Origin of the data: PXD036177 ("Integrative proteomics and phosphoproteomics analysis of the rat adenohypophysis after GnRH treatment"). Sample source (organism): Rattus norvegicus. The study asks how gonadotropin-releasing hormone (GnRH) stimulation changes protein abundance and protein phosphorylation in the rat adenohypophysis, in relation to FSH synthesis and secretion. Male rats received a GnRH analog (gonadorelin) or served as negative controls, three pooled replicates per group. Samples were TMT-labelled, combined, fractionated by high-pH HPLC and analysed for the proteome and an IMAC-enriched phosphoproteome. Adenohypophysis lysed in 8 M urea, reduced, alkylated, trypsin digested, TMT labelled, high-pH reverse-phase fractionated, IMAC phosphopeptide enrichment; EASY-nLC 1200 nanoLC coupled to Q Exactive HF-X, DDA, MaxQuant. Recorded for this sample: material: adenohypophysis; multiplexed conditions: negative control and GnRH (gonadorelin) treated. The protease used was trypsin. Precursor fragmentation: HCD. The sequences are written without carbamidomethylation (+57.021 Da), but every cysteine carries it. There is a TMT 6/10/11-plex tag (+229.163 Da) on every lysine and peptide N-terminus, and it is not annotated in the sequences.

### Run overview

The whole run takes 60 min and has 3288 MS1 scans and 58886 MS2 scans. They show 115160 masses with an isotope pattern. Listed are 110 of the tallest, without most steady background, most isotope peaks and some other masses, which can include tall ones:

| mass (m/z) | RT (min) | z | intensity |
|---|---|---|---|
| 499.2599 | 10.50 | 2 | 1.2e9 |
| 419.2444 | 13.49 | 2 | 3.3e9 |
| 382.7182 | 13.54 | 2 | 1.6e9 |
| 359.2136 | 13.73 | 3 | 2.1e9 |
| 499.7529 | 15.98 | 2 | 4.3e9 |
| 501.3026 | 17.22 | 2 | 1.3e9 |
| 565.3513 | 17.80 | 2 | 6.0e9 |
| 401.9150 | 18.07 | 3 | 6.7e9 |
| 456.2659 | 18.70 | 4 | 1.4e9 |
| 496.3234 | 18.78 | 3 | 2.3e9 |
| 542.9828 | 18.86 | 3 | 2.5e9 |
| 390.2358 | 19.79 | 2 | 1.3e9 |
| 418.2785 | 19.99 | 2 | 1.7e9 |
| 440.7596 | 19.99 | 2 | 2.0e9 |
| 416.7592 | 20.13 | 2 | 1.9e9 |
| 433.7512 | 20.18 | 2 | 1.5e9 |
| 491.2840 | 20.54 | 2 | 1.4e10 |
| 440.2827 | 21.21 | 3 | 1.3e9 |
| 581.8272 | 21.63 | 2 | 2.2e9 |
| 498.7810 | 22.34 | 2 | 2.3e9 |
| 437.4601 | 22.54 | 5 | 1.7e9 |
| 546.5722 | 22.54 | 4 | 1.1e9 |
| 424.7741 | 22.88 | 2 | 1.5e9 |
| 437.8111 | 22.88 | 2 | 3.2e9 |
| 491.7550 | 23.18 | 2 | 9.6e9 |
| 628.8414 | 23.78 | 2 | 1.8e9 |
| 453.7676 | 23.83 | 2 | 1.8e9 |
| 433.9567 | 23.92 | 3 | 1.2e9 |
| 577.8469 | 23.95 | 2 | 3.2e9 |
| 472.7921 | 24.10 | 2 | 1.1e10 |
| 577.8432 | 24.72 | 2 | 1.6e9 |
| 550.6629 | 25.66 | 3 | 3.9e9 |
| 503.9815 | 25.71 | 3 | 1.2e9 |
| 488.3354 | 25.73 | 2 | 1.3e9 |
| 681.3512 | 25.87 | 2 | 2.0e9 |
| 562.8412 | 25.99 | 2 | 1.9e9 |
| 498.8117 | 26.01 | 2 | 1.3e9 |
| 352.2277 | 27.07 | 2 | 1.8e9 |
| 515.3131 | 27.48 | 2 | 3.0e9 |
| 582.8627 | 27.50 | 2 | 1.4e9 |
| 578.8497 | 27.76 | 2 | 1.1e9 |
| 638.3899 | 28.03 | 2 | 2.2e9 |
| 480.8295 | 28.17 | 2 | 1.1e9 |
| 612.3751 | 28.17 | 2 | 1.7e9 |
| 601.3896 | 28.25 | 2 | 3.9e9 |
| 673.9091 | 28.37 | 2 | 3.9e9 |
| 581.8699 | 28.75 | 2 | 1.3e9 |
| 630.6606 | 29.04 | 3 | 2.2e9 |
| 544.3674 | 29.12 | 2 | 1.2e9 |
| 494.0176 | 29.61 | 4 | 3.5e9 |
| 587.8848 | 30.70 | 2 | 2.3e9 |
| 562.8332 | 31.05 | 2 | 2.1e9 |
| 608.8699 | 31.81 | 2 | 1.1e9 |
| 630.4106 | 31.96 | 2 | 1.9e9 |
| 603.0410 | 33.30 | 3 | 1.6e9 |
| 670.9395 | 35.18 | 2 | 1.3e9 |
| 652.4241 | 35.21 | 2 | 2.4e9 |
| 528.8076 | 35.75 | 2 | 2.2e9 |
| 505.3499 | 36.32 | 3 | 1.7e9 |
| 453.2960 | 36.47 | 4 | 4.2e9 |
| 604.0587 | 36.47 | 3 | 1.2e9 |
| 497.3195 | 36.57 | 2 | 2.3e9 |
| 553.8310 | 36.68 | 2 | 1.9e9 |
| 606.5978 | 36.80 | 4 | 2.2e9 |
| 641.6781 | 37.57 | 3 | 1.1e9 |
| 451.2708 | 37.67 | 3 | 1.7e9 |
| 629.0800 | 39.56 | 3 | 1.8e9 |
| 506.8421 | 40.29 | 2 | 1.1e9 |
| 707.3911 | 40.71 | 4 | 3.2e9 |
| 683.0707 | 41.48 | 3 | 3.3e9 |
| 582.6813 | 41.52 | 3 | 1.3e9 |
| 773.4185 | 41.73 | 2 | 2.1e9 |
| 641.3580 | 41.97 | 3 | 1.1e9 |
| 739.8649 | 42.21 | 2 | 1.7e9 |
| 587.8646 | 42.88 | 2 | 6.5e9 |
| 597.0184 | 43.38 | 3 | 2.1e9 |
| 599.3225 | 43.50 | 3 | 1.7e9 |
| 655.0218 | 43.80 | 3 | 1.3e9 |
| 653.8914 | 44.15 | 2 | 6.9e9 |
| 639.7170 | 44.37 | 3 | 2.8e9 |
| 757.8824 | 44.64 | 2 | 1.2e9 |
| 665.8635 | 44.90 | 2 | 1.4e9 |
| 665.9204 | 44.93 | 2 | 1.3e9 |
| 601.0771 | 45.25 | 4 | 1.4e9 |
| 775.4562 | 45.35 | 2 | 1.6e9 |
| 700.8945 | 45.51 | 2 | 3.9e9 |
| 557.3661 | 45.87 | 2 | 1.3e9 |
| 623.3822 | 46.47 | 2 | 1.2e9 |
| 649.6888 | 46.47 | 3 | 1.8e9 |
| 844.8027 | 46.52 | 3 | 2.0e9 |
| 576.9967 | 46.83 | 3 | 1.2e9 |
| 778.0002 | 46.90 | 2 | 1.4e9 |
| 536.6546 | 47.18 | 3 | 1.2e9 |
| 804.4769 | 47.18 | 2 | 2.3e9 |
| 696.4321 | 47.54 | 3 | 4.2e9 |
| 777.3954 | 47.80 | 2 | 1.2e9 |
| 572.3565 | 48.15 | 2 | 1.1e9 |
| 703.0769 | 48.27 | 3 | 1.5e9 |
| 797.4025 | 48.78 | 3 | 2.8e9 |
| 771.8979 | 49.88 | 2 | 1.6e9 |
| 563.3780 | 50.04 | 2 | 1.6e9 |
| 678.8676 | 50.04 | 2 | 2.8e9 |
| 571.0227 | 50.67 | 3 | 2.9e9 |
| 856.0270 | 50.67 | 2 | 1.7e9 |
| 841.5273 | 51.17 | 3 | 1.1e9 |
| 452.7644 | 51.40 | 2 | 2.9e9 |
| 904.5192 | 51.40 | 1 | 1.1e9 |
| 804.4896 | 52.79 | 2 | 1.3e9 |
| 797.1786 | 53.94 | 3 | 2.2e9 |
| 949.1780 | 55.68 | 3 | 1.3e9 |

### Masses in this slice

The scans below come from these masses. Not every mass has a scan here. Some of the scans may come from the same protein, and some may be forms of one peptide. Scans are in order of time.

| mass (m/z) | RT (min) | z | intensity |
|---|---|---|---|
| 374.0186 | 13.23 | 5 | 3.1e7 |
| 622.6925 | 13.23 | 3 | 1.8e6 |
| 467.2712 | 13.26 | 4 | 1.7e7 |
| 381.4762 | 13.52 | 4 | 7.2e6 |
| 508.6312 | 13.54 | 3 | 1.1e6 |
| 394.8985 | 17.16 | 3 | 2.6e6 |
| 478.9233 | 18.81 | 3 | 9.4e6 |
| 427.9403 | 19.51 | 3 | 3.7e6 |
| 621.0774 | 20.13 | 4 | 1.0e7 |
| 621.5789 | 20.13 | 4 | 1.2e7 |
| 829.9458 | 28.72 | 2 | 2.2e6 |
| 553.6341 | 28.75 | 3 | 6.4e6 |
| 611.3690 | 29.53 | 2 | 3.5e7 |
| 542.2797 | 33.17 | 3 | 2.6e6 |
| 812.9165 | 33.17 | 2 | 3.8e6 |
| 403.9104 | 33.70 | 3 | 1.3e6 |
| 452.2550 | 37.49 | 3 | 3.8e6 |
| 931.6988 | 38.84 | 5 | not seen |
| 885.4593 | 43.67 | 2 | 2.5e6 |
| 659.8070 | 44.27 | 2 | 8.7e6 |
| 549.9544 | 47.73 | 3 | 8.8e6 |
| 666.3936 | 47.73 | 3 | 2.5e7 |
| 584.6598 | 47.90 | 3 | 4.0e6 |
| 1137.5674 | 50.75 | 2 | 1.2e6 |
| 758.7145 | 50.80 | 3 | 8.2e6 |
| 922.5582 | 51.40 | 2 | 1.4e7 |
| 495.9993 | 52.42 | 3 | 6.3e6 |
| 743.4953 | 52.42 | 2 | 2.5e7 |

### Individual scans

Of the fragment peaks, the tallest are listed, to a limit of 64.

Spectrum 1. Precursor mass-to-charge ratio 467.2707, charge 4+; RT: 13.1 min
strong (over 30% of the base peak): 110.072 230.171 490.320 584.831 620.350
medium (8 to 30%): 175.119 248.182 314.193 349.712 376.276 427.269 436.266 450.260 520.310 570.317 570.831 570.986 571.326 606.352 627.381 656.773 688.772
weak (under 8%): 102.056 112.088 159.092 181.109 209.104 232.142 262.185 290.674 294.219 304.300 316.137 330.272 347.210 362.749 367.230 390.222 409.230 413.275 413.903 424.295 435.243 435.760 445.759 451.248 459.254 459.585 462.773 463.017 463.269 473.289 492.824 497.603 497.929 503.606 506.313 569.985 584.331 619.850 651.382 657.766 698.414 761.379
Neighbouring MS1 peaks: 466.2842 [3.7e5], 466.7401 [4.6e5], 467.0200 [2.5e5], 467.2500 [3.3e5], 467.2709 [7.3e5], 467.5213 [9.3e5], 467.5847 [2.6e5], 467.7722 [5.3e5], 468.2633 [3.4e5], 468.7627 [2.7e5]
Putative peptide: KHEWEAHNK
Posterior probability: 0.99
From: Spectrin beta chain (Sptbn1, A6JQC5)
Annotated peaks: 376.28 is y1 | 490.32 is y2 | 627.38 is y3 | 314.19 is y3^2 | 698.41 is y4 | 349.71 is y4^2 | 294.22 is b1^2 | 362.75 is b2^2 | 427.27 is b3^2 | 520.31 is b4^2 | 347.21 is b4^3 | 584.83 is b5^2 | 390.22 is b5^3 | 620.35 is b6^2 | 413.90 is b6^3 | 459.59 is b7^3 | 497.60 is b8^3 | 473.29 is y2-17 | 462.77 is parent-18^4 | 463.02 is parent-17^4 | 181.11 is int. AH-28 | 209.10 is int. AH | 102.06 is imm(E) | 110.07 is imm(H) | 159.09 is imm(W) | 230.17 is cleaved tag | 463.27 is parent-17^4+i

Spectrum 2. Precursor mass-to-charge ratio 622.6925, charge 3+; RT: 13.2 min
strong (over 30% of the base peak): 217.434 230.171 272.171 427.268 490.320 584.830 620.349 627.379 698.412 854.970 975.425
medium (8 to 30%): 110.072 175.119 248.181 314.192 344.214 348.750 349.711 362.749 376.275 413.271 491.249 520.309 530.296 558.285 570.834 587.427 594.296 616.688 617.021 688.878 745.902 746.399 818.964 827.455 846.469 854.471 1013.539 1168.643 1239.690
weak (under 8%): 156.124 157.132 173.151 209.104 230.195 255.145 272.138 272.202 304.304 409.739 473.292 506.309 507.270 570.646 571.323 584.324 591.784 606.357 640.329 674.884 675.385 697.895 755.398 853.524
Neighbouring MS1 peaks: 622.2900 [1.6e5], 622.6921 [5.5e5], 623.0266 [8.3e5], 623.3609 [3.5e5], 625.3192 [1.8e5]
The same neutral mass as scan 1, at another charge and at about the same time. Shared peaks include that scan's b5^2, b6^2, y1, y2, y3, y3^2, y4 and y4^2.
Putative peptide: KHEWEAHNK
Posterior probability: 0.99
From: Spectrin beta chain (Sptbn1, A6JQC5)
Annotated peaks: 376.28 is y1 | 490.32 is y2 | 627.38 is y3 | 314.19 is y3^2 | 698.41 is y4 | 349.71 is y4^2 | 827.46 is y5 | 1013.54 is y6 | 507.27 is y6^2 | 640.33 is y8^2 | 587.43 is b1 | 362.75 is b2^2 | 853.52 is b3 | 427.27 is b3^2 | 520.31 is b4^2 | 1168.64 is b5 | 584.83 is b5^2 | 1239.69 is b6 | 620.35 is b6^2 | 688.88 is b7^2 | 745.90 is b8^2 | 473.29 is y2-17 | 616.69 is parent-18^3 | 617.02 is parent-17^3 | 209.10 is int. AH | 110.07 is imm(H) | 230.17 is cleaved tag | 746.40 is b8^2+i

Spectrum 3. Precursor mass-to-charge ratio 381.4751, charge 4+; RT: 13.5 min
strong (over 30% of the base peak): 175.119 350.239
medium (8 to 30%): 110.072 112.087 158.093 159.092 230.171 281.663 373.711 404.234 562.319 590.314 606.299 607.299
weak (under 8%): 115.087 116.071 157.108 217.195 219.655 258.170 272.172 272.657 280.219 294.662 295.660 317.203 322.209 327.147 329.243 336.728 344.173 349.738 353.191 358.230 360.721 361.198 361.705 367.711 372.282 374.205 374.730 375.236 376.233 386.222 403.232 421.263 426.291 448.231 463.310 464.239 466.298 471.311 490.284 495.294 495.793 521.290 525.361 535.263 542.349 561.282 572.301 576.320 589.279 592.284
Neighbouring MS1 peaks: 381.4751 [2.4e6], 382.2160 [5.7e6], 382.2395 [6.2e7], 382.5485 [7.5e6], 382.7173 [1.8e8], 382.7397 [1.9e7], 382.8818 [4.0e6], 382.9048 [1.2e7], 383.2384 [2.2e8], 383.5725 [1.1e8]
Putative peptide: VHLQSEHSK
Posterior probability: 0.90
From: Taxilin gamma (Txlng, A0A0G2QC39)
Annotated peaks: 463.31 is y2 | 329.24 is b1 | 466.30 is b2 | 464.24 is y6-17^2 | 110.07 is imm(H) | 230.17 is cleaved tag

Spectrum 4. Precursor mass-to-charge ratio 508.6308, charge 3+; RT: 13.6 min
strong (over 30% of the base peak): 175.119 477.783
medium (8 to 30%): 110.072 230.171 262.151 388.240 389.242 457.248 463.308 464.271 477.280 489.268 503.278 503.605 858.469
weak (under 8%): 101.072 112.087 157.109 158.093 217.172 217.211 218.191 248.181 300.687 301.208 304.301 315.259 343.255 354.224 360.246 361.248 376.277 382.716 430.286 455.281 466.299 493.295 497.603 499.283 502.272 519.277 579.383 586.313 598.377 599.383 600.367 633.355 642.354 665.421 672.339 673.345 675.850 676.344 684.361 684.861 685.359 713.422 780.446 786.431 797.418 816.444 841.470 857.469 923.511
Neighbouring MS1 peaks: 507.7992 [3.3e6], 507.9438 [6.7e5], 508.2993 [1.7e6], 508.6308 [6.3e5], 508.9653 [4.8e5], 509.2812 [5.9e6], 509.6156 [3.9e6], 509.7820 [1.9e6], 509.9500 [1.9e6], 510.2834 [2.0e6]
Putative peptide: VHLQSEHSK isolated at M+1
Posterior probability: 0.70
Other contenders: none of these (0.30)
From: Taxilin gamma (Txlng, A0A0G2QC39), if the peptide is right
Annotated peaks: 376.28 is y1 | 463.31 is y2 | 600.37 is y3 | 300.69 is y3^2 | 816.44 is y5 | 466.30 is b2 | 579.38 is b3 | 354.22 is b4^2 | 923.51 is b6 | 101.07 is imm(Q) | 110.07 is imm(H) | 230.17 is cleaved tag

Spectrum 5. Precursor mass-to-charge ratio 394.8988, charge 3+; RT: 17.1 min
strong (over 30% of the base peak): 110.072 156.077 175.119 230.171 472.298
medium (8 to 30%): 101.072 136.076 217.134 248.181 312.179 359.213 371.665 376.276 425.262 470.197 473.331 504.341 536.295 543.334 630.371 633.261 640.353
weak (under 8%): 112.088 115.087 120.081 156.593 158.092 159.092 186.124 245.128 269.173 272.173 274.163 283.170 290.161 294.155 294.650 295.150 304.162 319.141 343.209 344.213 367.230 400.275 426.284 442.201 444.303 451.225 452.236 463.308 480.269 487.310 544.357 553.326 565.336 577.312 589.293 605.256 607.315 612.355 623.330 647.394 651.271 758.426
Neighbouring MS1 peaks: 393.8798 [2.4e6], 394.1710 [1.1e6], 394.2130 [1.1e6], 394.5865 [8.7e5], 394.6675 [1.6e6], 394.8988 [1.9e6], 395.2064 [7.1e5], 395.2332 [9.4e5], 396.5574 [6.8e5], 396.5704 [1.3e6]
Putative peptide: ELASQIHR
Posterior probability: 0.99
From: Probable ATP-dependent RNA helicase DDX52 (Ddx52, Q99PT0)
Annotated peaks: 175.12 is y1 | 312.18 is y2 | 156.59 is y2^2 | 425.26 is y3 | 553.33 is y4 | 640.35 is y5 | 359.21 is b1 | 472.30 is b2 | 543.33 is b3 | 630.37 is b4 | 758.43 is b5 | 158.09 is y1-17 | 295.15 is y2-17 | 536.30 is y4-17 | 623.33 is y5-17 | 612.36 is b4-18 | 444.30 is a2 | 101.07 is imm(Q) | 110.07 is imm(H) | 112.09 is imm(R-17) | 230.17 is cleaved tag

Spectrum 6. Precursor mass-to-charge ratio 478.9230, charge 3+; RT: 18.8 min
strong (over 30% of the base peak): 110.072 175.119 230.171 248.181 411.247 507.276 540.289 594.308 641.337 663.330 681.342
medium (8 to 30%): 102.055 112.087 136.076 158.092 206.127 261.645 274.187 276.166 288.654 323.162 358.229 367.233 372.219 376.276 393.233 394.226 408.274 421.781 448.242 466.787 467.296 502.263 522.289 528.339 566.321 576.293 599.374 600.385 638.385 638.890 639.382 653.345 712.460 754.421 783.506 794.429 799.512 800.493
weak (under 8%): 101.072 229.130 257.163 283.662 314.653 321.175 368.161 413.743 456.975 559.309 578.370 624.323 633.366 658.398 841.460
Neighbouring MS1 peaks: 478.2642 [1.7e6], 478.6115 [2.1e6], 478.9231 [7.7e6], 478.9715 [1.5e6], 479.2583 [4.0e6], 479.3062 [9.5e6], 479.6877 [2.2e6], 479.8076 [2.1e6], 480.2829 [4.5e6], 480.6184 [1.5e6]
Putative peptide: YNSSLTEHVR
Posterior probability: 0.99
From: Zinc finger protein 37 homolog (AABR07048473.1, A0A8I5ZSP1)
Annotated peaks: 175.12 is y1 | 274.19 is y2 | 411.25 is y3 | 206.13 is y3^2 | 540.29 is y4 | 641.34 is y5 | 321.18 is y5^2 | 754.42 is y6 | 841.46 is y7 | 393.23 is b1 | 507.28 is b2 | 594.31 is b3 | 681.34 is b4 | 794.43 is b5 | 158.09 is y1-17 | 257.16 is y2-17 | 261.65 is y4-18^2 | 576.29 is b3-18 | 663.33 is b4-18 | 653.35 is a4 | 102.06 is imm(E) | 110.07 is imm(H) | 112.09 is imm(R-17) | 136.08 is imm(Y) | 230.17 is cleaved tag

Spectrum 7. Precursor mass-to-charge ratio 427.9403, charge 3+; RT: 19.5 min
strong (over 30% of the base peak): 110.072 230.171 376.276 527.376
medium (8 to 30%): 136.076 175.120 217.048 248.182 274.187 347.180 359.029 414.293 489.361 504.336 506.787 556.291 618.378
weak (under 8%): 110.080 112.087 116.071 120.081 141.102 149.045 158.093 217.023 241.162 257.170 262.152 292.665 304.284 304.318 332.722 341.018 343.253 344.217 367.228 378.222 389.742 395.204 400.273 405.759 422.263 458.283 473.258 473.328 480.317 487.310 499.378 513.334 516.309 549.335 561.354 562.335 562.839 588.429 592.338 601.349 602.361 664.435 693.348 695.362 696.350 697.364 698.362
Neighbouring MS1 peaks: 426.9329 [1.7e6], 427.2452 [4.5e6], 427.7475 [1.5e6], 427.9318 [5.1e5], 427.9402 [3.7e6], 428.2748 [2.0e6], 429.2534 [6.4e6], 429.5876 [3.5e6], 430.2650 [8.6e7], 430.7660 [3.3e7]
Putative peptide: IALHNQK
Posterior probability: 0.99
From: CREB-regulated transcription coactivator 1 (Crtc1, Q157S1)
Annotated peaks: 376.28 is y1 | 504.34 is y2 | 618.38 is y3 | 378.22 is y4^2 | 343.25 is b1 | 414.29 is b2 | 527.38 is b3 | 664.44 is b4 | 332.72 is b4^2 | 389.74 is b5^2 | 487.31 is y2-17 | 601.35 is y3-17 | 499.38 is a3 | 422.26 is parent-17^3 | 110.07 is imm(H) | 230.17 is cleaved tag

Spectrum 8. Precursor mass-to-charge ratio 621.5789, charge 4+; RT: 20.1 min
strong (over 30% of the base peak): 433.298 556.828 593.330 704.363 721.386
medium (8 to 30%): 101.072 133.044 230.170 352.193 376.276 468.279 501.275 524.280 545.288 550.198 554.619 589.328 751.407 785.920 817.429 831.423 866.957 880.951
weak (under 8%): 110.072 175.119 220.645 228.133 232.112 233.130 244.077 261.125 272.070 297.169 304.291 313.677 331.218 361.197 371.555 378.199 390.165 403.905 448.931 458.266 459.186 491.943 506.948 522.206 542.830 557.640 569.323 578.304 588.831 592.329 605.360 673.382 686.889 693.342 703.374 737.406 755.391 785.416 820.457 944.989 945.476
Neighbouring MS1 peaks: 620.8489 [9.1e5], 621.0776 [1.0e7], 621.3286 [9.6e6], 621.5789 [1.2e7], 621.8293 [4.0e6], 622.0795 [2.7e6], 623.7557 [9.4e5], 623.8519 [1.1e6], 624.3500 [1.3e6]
Putative peptide: THTGEKPYECVQCGK isolated at M+2
Posterior probability: 0.99
From: Zinc finger protein 37 homolog (AABR07048473.1, A0A8I5ZSP1)
Annotated peaks: 376.28 is y1 | 433.30 is y2 | 593.33 is y3 | 297.17 is y3^2 | 721.39 is y4 | 361.20 is y4^2 | 820.46 is y5 | 331.22 is b1 | 468.28 is b2 | 569.32 is b3 | 313.68 is b4^2 | 755.39 is b5 | 378.20 is b5^2 | 556.83 is b6^2 | 371.56 is b6^3 | 605.36 is b7^2 | 403.91 is b7^3 | 686.89 is b8^2 | 458.27 is b8^3 | 751.41 is b9^2 | 501.28 is b9^3 | 831.42 is b10^2 | 554.62 is b10^3 | 880.95 is b11^2 | 944.99 is b12^2 | 703.37 is y4-18 | 704.36 is y4-17 | 228.13 is int. VQ | 233.13 is int. PY-28 | 261.13 is int. PY | 390.17 is int. PYE | 550.20 is int. PYEC | 101.07 is imm(Q) | 110.07 is imm(H) | 133.04 is imm(C(cam)) | 230.17 is cleaved tag

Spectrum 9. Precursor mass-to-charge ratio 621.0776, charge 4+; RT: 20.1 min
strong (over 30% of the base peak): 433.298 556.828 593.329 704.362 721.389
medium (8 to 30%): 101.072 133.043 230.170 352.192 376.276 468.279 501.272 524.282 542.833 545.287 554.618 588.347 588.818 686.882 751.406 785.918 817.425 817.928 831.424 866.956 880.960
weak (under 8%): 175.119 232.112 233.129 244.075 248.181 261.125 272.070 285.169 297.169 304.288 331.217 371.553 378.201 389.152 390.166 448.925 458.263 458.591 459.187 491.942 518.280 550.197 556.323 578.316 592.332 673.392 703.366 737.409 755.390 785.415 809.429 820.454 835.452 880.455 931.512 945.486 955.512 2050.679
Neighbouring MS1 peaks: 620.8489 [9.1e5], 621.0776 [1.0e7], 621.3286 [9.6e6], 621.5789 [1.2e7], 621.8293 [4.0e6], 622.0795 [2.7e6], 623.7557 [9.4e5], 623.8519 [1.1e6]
Putative peptide: THTGEKPYECVQCGK
Posterior probability: 0.99
From: Zinc finger protein 37 homolog (AABR07048473.1, A0A8I5ZSP1)
Annotated peaks: 376.28 is y1 | 433.30 is y2 | 593.33 is y3 | 297.17 is y3^2 | 721.39 is y4 | 820.45 is y5 | 331.22 is b1 | 468.28 is b2 | 285.17 is b3^2 | 755.39 is b5 | 378.20 is b5^2 | 556.83 is b6^2 | 371.55 is b6^3 | 686.88 is b8^2 | 458.26 is b8^3 | 751.41 is b9^2 | 501.27 is b9^3 | 831.42 is b10^2 | 554.62 is b10^3 | 880.96 is b11^2 | 704.36 is y4-17 | 233.13 is int. PY-28 | 261.13 is int. PY | 389.15 is int. ECV | 390.17 is int. PYE | 550.20 is int. PYEC | 101.07 is imm(Q) | 133.04 is imm(C(cam)) | 230.17 is cleaved tag

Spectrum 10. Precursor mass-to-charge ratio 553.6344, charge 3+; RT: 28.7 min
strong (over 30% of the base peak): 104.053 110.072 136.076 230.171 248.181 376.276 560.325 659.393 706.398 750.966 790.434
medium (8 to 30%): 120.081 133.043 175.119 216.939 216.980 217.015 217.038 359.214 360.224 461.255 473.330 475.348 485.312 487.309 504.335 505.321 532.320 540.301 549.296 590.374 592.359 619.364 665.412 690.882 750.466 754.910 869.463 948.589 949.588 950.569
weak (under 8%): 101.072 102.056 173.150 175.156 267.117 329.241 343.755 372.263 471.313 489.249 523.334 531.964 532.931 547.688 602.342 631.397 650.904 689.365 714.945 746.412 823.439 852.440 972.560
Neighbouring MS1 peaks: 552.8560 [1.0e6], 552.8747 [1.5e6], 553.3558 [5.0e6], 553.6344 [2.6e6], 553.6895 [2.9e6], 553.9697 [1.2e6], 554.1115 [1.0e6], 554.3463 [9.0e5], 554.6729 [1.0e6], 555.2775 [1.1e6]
Putative peptide: GSSVVMYSNEK
Posterior probability: 0.99
From: Sphingosine-1-phosphate lyase 1 (Sgpl1, Q8CHN6)
Annotated peaks: 376.28 is y1 | 505.32 is y2 | 619.36 is y3 | 706.40 is y4 | 869.46 is y5 | 461.26 is b3 | 560.33 is b4 | 659.39 is b5 | 790.43 is b6 | 487.31 is y2-18 | 602.34 is y3-17 | 689.37 is y4-17 | 852.44 is y5-17 | 631.40 is a5 | 102.06 is imm(E) | 104.05 is imm(M) | 136.08 is imm(Y) | 230.17 is cleaved tag

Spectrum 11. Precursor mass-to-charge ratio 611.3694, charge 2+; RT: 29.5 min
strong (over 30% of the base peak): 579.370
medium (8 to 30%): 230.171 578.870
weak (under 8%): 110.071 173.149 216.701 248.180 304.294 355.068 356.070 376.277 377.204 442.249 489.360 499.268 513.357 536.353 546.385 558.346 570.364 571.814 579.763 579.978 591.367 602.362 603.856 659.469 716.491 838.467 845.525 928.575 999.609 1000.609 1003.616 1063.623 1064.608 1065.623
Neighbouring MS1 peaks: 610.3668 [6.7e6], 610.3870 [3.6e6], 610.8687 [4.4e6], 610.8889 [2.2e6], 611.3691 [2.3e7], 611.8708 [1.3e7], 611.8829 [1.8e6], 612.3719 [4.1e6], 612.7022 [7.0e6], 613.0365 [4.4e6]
Putative peptide: M[Oxidation]EGIGLK
Posterior probability: 0.90
From: PRA1 family protein 3 (Arl6ip5, Q9ES40)
Annotated peaks: 376.28 is y1 | 489.36 is y2 | 546.39 is y3 | 659.47 is y4 | 716.49 is y5 | 845.53 is y6 | 377.20 is b1 | 442.25 is b2-64 | 579.37 is parent-64^2 | 602.36 is parent-18^2 | 230.17 is cleaved tag

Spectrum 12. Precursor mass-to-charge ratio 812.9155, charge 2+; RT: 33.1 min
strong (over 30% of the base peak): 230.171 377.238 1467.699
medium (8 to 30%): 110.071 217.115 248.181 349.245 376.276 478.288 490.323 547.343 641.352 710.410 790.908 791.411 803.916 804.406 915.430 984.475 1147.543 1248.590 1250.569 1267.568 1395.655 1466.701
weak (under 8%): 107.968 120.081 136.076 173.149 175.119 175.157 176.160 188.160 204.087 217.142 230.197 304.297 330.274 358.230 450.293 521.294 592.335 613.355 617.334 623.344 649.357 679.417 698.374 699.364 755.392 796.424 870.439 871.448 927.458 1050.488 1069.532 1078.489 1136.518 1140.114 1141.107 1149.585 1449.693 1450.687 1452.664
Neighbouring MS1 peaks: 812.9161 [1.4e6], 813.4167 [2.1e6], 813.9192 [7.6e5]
Putative peptide: FTYGGCYGNK
Posterior probability: 0.99
From: Kunitz-type protease inhibitor 1 (Spint1, F7ERY9)
Annotated peaks: 376.28 is y1 | 490.32 is y2 | 547.34 is y3 | 710.41 is y4 | 870.44 is y5 | 927.46 is y6 | 984.48 is y7 | 1147.54 is y8 | 1248.59 is y9 | 377.24 is b1 | 478.29 is b2 | 641.35 is b3 | 698.37 is b4 | 755.39 is b5 | 915.43 is b6 | 1078.49 is b7 | 623.34 is b3-18 | 349.25 is a1 | 450.29 is a2 | 613.36 is a3 | 1050.49 is a7 | 803.92 is parent-18^2 | 804.41 is parent-17^2 | 120.08 is imm(F) | 136.08 is imm(Y) | 230.17 is cleaved tag | 871.45 is y5+i

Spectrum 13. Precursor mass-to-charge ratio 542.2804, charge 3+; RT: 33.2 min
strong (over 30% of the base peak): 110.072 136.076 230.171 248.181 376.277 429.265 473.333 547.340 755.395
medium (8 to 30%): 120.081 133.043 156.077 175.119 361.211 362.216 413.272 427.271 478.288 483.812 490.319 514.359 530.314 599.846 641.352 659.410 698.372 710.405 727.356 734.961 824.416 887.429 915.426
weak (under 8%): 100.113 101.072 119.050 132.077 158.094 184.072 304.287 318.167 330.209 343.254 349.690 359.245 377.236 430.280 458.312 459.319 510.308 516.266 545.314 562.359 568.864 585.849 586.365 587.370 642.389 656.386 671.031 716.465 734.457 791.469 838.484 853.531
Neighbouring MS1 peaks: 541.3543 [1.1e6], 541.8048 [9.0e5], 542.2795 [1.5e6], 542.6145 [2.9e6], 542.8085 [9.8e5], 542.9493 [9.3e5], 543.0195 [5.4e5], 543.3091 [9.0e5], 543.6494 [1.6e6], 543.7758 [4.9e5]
Same neutral mass as scan 12, in a different charge state and at about the same time. Shared peaks include scan 12's b3, b4, b5, b6, y1, y2, y3 and y4.
Putative peptide: FTYGGCYGNK
Posterior probability: 0.99
From: Kunitz-type protease inhibitor 1 (Spint1, F7ERY9)
Annotated peaks: 376.28 is y1 | 490.32 is y2 | 547.34 is y3 | 710.41 is y4 | 377.24 is b1 | 478.29 is b2 | 641.35 is b3 | 698.37 is b4 | 755.40 is b5 | 915.43 is b6 | 530.31 is y3-17 | 887.43 is a6 | 120.08 is imm(F) | 133.04 is imm(C(cam)) | 136.08 is imm(Y) | 230.17 is cleaved tag

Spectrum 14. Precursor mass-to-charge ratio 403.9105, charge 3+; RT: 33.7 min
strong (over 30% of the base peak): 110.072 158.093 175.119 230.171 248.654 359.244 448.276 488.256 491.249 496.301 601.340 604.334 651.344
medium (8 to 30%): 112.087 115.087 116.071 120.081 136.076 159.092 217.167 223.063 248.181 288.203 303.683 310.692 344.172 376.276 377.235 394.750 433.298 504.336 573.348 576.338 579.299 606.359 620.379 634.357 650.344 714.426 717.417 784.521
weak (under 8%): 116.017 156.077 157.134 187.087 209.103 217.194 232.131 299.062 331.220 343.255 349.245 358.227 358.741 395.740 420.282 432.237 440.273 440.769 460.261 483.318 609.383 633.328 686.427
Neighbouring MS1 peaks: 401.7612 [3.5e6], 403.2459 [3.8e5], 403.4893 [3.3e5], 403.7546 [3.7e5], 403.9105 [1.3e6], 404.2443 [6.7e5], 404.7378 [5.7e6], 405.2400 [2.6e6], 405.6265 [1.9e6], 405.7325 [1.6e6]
Putative peptide: EELLHALR
Posterior probability: 0.99
From: Exonuclease 3'-5' domain-containing protein 2 (Exd2, B2GUW4)
Annotated peaks: 175.12 is y1 | 288.20 is y2 | 359.24 is y3 | 496.30 is y4 | 248.65 is y4^2 | 609.38 is y5 | 488.26 is b2 | 601.34 is b3 | 714.43 is b4 | 158.09 is y1-17 | 331.22 is a1 | 460.26 is a2 | 573.35 is a3 | 686.43 is a4 | 209.10 is int. HA | 110.07 is imm(H) | 112.09 is imm(R-17) | 230.17 is cleaved tag

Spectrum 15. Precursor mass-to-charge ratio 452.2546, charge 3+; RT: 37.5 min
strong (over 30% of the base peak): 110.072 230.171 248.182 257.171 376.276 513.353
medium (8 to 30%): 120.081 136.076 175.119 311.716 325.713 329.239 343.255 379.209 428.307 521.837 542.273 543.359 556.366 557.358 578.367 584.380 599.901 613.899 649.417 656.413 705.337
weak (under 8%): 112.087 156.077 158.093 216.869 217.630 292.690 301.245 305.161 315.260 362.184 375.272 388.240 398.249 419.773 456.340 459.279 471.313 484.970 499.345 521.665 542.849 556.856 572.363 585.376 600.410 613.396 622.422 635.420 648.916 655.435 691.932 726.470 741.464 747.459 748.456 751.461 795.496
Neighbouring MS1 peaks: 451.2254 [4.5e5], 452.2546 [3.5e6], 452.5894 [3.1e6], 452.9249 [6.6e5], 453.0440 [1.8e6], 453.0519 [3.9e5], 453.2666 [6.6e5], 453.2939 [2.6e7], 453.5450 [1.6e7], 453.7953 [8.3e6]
Putative peptide: ILGHYYGFR
Posterior probability: 0.99
From: Mitochondrial coenzyme A transporter SLC25A42 (Slc25a42, P0C546)
Annotated peaks: 175.12 is y1 | 379.21 is y3 | 542.27 is y4 | 705.34 is y5 | 343.26 is b1 | 456.34 is b2 | 325.71 is b4^2 | 158.09 is y1-17 | 305.16 is y2-17 | 362.18 is y3-17 | 315.26 is a1 | 110.07 is imm(H) | 112.09 is imm(R-17) | 120.08 is imm(F) | 136.08 is imm(Y) | 230.17 is cleaved tag

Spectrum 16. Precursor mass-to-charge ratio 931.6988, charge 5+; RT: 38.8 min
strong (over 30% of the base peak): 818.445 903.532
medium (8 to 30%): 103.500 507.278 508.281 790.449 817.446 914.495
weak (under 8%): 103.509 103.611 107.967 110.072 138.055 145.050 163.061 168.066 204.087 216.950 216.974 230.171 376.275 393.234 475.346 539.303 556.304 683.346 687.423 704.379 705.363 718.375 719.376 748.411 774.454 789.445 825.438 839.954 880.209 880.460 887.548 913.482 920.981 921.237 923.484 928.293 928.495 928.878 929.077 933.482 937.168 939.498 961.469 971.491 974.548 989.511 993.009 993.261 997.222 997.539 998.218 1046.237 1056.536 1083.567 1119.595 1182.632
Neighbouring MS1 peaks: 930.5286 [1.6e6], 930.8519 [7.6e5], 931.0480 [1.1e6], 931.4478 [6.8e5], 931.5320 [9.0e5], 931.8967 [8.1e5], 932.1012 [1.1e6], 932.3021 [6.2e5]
Putative peptide: HKDVAEEISNYRPTIDTLHEQAGALPQAHAESPDVK
Posterior probability: 0.90
From: Spectrin beta chain (Sptbn1, A6JQC5)
Annotated peaks: 376.28 is y1 | 475.35 is y2 | 687.42 is y4 | 774.45 is y5 | 974.55 is y7 | 556.30 is y8^2 | 1182.63 is y9 | 704.38 is y11^2 | 705.36 is y18^3 | 928.29 is parent-17^5 | 110.07 is imm(H) | 230.17 is cleaved tag | 928.50 is parent-17^5+i

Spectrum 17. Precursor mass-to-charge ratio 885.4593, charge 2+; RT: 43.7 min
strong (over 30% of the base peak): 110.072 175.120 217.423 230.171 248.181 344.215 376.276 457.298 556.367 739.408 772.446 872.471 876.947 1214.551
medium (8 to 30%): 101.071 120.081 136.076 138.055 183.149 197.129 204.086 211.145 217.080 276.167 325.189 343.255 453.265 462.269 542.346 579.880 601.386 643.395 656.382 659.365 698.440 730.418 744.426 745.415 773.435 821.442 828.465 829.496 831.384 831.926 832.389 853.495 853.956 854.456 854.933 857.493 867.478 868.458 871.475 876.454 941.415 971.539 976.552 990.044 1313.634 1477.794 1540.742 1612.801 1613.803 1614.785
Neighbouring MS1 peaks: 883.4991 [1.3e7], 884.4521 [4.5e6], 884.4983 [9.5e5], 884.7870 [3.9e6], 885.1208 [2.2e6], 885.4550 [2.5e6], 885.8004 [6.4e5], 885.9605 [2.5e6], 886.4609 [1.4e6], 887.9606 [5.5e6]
Putative peptide: NLVSSVFCTQETR
Posterior probability: 0.99
From: Taxilin gamma (Txlng, A0A0G2QC39)
Annotated peaks: 175.12 is y1 | 276.17 is y2 | 941.42 is y7 | 1214.55 is y10 | 1313.63 is y11 | 344.22 is b1 | 457.30 is b2 | 556.37 is b3 | 643.40 is b4 | 829.50 is b6 | 876.45 is parent-18^2 | 876.95 is parent-17^2 | 101.07 is imm(Q) | 120.08 is imm(F) | 230.17 is cleaved tag

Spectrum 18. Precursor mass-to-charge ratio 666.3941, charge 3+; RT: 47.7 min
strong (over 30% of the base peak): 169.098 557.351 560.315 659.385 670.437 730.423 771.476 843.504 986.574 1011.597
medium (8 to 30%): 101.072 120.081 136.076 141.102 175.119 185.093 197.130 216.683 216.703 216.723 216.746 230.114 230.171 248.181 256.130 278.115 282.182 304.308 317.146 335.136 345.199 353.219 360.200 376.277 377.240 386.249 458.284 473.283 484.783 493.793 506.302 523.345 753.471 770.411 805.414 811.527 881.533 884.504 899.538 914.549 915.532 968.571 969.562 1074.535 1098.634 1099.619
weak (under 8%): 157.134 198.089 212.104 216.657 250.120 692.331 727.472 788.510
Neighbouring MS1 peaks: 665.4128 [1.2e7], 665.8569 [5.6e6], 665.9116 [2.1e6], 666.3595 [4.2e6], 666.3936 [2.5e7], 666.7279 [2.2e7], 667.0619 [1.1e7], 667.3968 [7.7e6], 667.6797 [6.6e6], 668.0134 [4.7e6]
Putative peptide: DIVLTQSPALAVSLGQR
Posterior probability: 0.99
From: RCG64259 (rCG_64259, A6KMY7)
Annotated peaks: 175.12 is y1 | 360.20 is y3 | 473.28 is y4 | 560.32 is y5 | 659.39 is y6 | 730.42 is y7 | 843.50 is y8 | 914.55 is y9 | 1011.60 is y10 | 506.30 is y10^2 | 1098.63 is y11 | 345.20 is b1 | 458.28 is b2 | 557.35 is b3 | 670.44 is b4 | 771.48 is b5 | 899.54 is b6 | 986.57 is b7 | 753.47 is b5-18 | 881.53 is b6-18 | 968.57 is b7-18 | 141.10 is int. PA-28 | 169.10 is int. PA | 185.09 is int. SP | 212.10 is int. TQ-18 | 230.11 is int. TQ | 256.13 is int. SPA | 282.18 is int. PAL | 317.15 is int. TQS | 353.22 is int. PALA | 101.07 is imm(Q) | 230.17 is cleaved tag

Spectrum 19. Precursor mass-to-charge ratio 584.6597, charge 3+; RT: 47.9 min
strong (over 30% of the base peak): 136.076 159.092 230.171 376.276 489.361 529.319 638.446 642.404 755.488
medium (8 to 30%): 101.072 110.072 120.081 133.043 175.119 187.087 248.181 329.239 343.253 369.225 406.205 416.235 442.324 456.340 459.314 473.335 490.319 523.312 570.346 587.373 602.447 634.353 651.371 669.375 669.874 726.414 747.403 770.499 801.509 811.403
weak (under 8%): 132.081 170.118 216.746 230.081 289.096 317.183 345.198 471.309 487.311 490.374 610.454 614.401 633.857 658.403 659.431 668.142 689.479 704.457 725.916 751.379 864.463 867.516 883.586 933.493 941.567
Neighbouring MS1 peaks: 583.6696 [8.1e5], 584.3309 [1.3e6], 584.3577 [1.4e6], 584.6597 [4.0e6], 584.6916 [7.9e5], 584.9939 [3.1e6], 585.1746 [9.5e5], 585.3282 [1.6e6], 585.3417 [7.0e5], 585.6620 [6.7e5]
Putative peptide: DALLLWCQM[Oxidation]K
Posterior probability: 0.99
From: Spectrin beta chain (Sptbn1, A6JQC5)
Annotated peaks: 376.28 is y1 | 523.31 is y2 | 651.37 is y3 | 811.40 is y4 | 406.21 is y4^2 | 345.20 is b1 | 416.24 is b2 | 529.32 is b3 | 642.40 is b4 | 755.49 is b5 | 941.57 is b6 | 459.31 is y2-64 | 587.37 is y3-64 | 747.40 is y4-64 | 289.10 is int. CQ | 101.07 is imm(Q) | 133.04 is imm(C(cam)) | 159.09 is imm(W) | 230.17 is cleaved tag

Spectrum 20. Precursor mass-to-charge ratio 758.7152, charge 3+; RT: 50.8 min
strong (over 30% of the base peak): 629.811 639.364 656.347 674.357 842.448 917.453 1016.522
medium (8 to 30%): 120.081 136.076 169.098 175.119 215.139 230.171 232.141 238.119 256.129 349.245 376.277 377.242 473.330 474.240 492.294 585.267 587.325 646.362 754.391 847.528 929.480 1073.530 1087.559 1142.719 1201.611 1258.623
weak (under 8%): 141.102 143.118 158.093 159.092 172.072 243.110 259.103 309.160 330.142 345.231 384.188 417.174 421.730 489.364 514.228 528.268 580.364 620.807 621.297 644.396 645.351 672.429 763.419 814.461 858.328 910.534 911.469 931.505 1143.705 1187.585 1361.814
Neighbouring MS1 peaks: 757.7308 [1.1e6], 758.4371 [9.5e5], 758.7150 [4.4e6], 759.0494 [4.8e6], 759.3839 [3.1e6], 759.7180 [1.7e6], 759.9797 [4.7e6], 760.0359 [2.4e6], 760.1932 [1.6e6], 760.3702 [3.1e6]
Putative peptide: DELSPASSGNAVYDFFIGR
Posterior probability: 0.99
From: Delta(14)-sterol reductase LBR (Lbr, O08984)
Annotated peaks: 175.12 is y1 | 232.14 is y2 | 492.29 is y4 | 639.36 is y5 | 754.39 is y6 | 917.45 is y7 | 1087.56 is y9 | 1201.61 is y10 | 629.81 is y11^2 | 474.24 is b2 | 587.33 is b3 | 674.36 is b4 | 842.45 is b6 | 929.48 is b7 | 1016.52 is b8 | 1073.53 is b9 | 1187.59 is b10 | 1258.62 is b11 | 158.09 is y1-17 | 620.81 is y11-18^2 | 621.30 is y11-17^2 | 656.35 is b4-18 | 911.47 is b7-18 | 646.36 is a4 | 141.10 is int. PA-28 | 169.10 is int. PA | 172.07 is int. GN | 238.12 is int. SPA-18 | 243.11 is int. GNA | 256.13 is int. SPA | 259.10 is int. SGN | 330.14 is int. SGNA | 514.23 is int. PASSGN | 120.08 is imm(F) | 136.08 is imm(Y) | 230.17 is cleaved tag

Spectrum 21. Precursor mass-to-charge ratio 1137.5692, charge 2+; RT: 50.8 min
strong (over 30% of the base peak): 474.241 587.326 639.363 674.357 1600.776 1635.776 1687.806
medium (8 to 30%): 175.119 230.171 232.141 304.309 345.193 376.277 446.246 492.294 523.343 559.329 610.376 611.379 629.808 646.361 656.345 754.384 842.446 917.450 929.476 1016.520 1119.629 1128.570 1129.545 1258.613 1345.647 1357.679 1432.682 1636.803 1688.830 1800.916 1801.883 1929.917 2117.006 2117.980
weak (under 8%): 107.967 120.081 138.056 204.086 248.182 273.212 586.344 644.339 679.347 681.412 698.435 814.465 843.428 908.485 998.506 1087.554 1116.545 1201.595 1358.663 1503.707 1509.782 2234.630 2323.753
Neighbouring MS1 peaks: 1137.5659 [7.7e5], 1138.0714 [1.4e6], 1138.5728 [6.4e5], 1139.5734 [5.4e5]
The same neutral mass as scan 20, in a different charge state and at about the same time. Shared peaks include scan 20's y2, y4, y5, y6, y7, y9, y10 and y11^2.
Putative peptide: DELSPASSGNAVYDFFIGR
Posterior probability: 0.99
From: Delta(14)-sterol reductase LBR (Lbr, O08984)
Annotated peaks: 175.12 is y1 | 232.14 is y2 | 492.29 is y4 | 639.36 is y5 | 754.38 is y6 | 917.45 is y7 | 1087.55 is y9 | 1201.60 is y10 | 629.81 is y11^2 | 1345.65 is y12 | 1432.68 is y13 | 1503.71 is y14 | 1600.78 is y15 | 1687.81 is y16 | 1800.92 is y17 | 345.19 is b1 | 474.24 is b2 | 587.33 is b3 | 674.36 is b4 | 842.45 is b6 | 929.48 is b7 | 1016.52 is b8 | 1258.61 is b11 | 1357.68 is b12 | 1635.78 is b14 | 1929.92 is b16 | 656.35 is b4-18 | 998.51 is b8-18 | 446.25 is a2 | 559.33 is a3 | 646.36 is a4 | 1128.57 is parent-18^2 | 120.08 is imm(F) | 230.17 is cleaved tag

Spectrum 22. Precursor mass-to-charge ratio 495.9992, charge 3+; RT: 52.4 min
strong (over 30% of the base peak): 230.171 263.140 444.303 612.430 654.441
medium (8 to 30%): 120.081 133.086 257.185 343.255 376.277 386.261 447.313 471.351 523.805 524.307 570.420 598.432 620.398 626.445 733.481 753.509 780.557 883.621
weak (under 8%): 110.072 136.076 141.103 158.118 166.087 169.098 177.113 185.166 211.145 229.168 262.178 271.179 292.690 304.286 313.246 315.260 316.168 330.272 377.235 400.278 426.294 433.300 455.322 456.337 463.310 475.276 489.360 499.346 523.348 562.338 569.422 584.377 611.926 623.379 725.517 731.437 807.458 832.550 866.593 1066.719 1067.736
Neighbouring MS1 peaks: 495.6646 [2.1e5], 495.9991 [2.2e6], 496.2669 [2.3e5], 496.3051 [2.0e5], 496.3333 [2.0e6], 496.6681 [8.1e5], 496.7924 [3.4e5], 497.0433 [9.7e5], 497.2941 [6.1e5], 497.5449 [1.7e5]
Putative peptide: LTPLVLKPF
Posterior probability: 0.99
From: Delta(14)-sterol reductase LBR (Lbr, O08984)
Annotated peaks: 166.09 is y1 | 263.14 is y2 | 620.40 is y3 | 733.48 is y4 | 832.55 is y5 | 343.26 is b1 | 444.30 is b2 | 654.44 is b4 | 753.51 is b5 | 866.59 is b6 | 612.43 is b7^2 | 426.29 is b2-18 | 523.35 is b3-18 | 315.26 is a1 | 626.45 is a4 | 725.52 is a5 | 211.15 is int. PL | 455.32 is int. KP | 471.35 is int. LK | 570.42 is int. VLK | 780.56 is int. PLVLK | 120.08 is imm(F) | 230.17 is cleaved tag

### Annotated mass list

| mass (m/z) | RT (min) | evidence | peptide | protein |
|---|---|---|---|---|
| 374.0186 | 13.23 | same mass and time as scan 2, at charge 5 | KHEWEAHNK | Sptbn1 |
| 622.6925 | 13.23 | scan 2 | KHEWEAHNK | Sptbn1 |
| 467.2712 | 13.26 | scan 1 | KHEWEAHNK | Sptbn1 |
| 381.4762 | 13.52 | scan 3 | VHLQSEHSK | Txlng |
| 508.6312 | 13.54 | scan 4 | VHLQSEHSK isolated at M+1 (uncertain) | Txlng, if the peptide is right |
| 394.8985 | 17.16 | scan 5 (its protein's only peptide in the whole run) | ELASQIHR | Ddx52 (rests on one peptide) |
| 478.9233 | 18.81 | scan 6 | YNSSLTEHVR | Zinc finger protein 37 homolog (A0A8I5ZSP1) |
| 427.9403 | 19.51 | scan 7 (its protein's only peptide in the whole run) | IALHNQK | Crtc1 (rests on one peptide) |
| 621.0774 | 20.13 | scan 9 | THTGEKPYECVQCGK | Zinc finger protein 37 homolog (A0A8I5ZSP1) |
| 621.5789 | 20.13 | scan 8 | THTGEKPYECVQCGK isolated at M+2 | Zinc finger protein 37 homolog (A0A8I5ZSP1) |
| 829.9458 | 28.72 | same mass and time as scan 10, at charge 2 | GSSVVMYSNEK | Sgpl1 |
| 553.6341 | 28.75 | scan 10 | GSSVVMYSNEK | Sgpl1 |
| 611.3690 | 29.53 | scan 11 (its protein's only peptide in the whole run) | M[Oxidation]EGIGLK | Arl6ip5 (rests on one peptide) |
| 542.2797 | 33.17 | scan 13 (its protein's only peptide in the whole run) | FTYGGCYGNK | Spint1 (rests on one peptide) |
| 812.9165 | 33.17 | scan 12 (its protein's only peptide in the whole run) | FTYGGCYGNK | Spint1 (rests on one peptide) |
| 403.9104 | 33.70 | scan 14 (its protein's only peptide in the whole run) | EELLHALR | Exd2 (rests on one peptide) |
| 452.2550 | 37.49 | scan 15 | ILGHYYGFR | Slc25a42 |
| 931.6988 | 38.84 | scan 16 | HKDVAEEISNYRPTIDTLHEQAGALPQAHAESPDVK | Sptbn1 |
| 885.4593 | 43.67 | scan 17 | NLVSSVFCTQETR | Txlng |
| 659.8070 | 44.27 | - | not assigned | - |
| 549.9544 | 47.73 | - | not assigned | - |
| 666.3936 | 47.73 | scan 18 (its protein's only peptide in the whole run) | DIVLTQSPALAVSLGQR | RCG64259 (A6KMY7) (rests on one peptide) |
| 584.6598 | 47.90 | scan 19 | DALLLWCQM[Oxidation]K | Sptbn1 |
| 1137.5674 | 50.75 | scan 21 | DELSPASSGNAVYDFFIGR | Lbr |
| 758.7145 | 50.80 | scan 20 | DELSPASSGNAVYDFFIGR | Lbr |
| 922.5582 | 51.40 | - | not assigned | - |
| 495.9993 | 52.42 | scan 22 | LTPLVLKPF | Lbr |
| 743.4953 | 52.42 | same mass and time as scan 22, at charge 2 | LTPLVLKPF | Lbr |

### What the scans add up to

- Scans 1, 2, 16 and 19: 3 peptides of Spectrin beta chain (Sptbn1, A6JQC5). These scans cover residues 177-186, 786-821 and 2206-2214 of its 2363 residues.
- Scans 3 and 17: 2 peptides of Taxilin gamma (Txlng, A0A0G2QC39). These scans cover residues 97-109 and 195-203 of its 530 residues. Scan 4 may belong here too.
- Scans 6, 8 and 9: 2 peptides of Zinc finger protein 37 homolog (AABR07048473.1, A0A8I5ZSP1). These scans cover residues 311-325 and 385-394 of its 592 residues.
- Scans 20, 21 and 22: 2 peptides of Delta(14)-sterol reductase LBR (Lbr, O08984). These scans cover residues 122-130 and 359-377 of its 620 residues.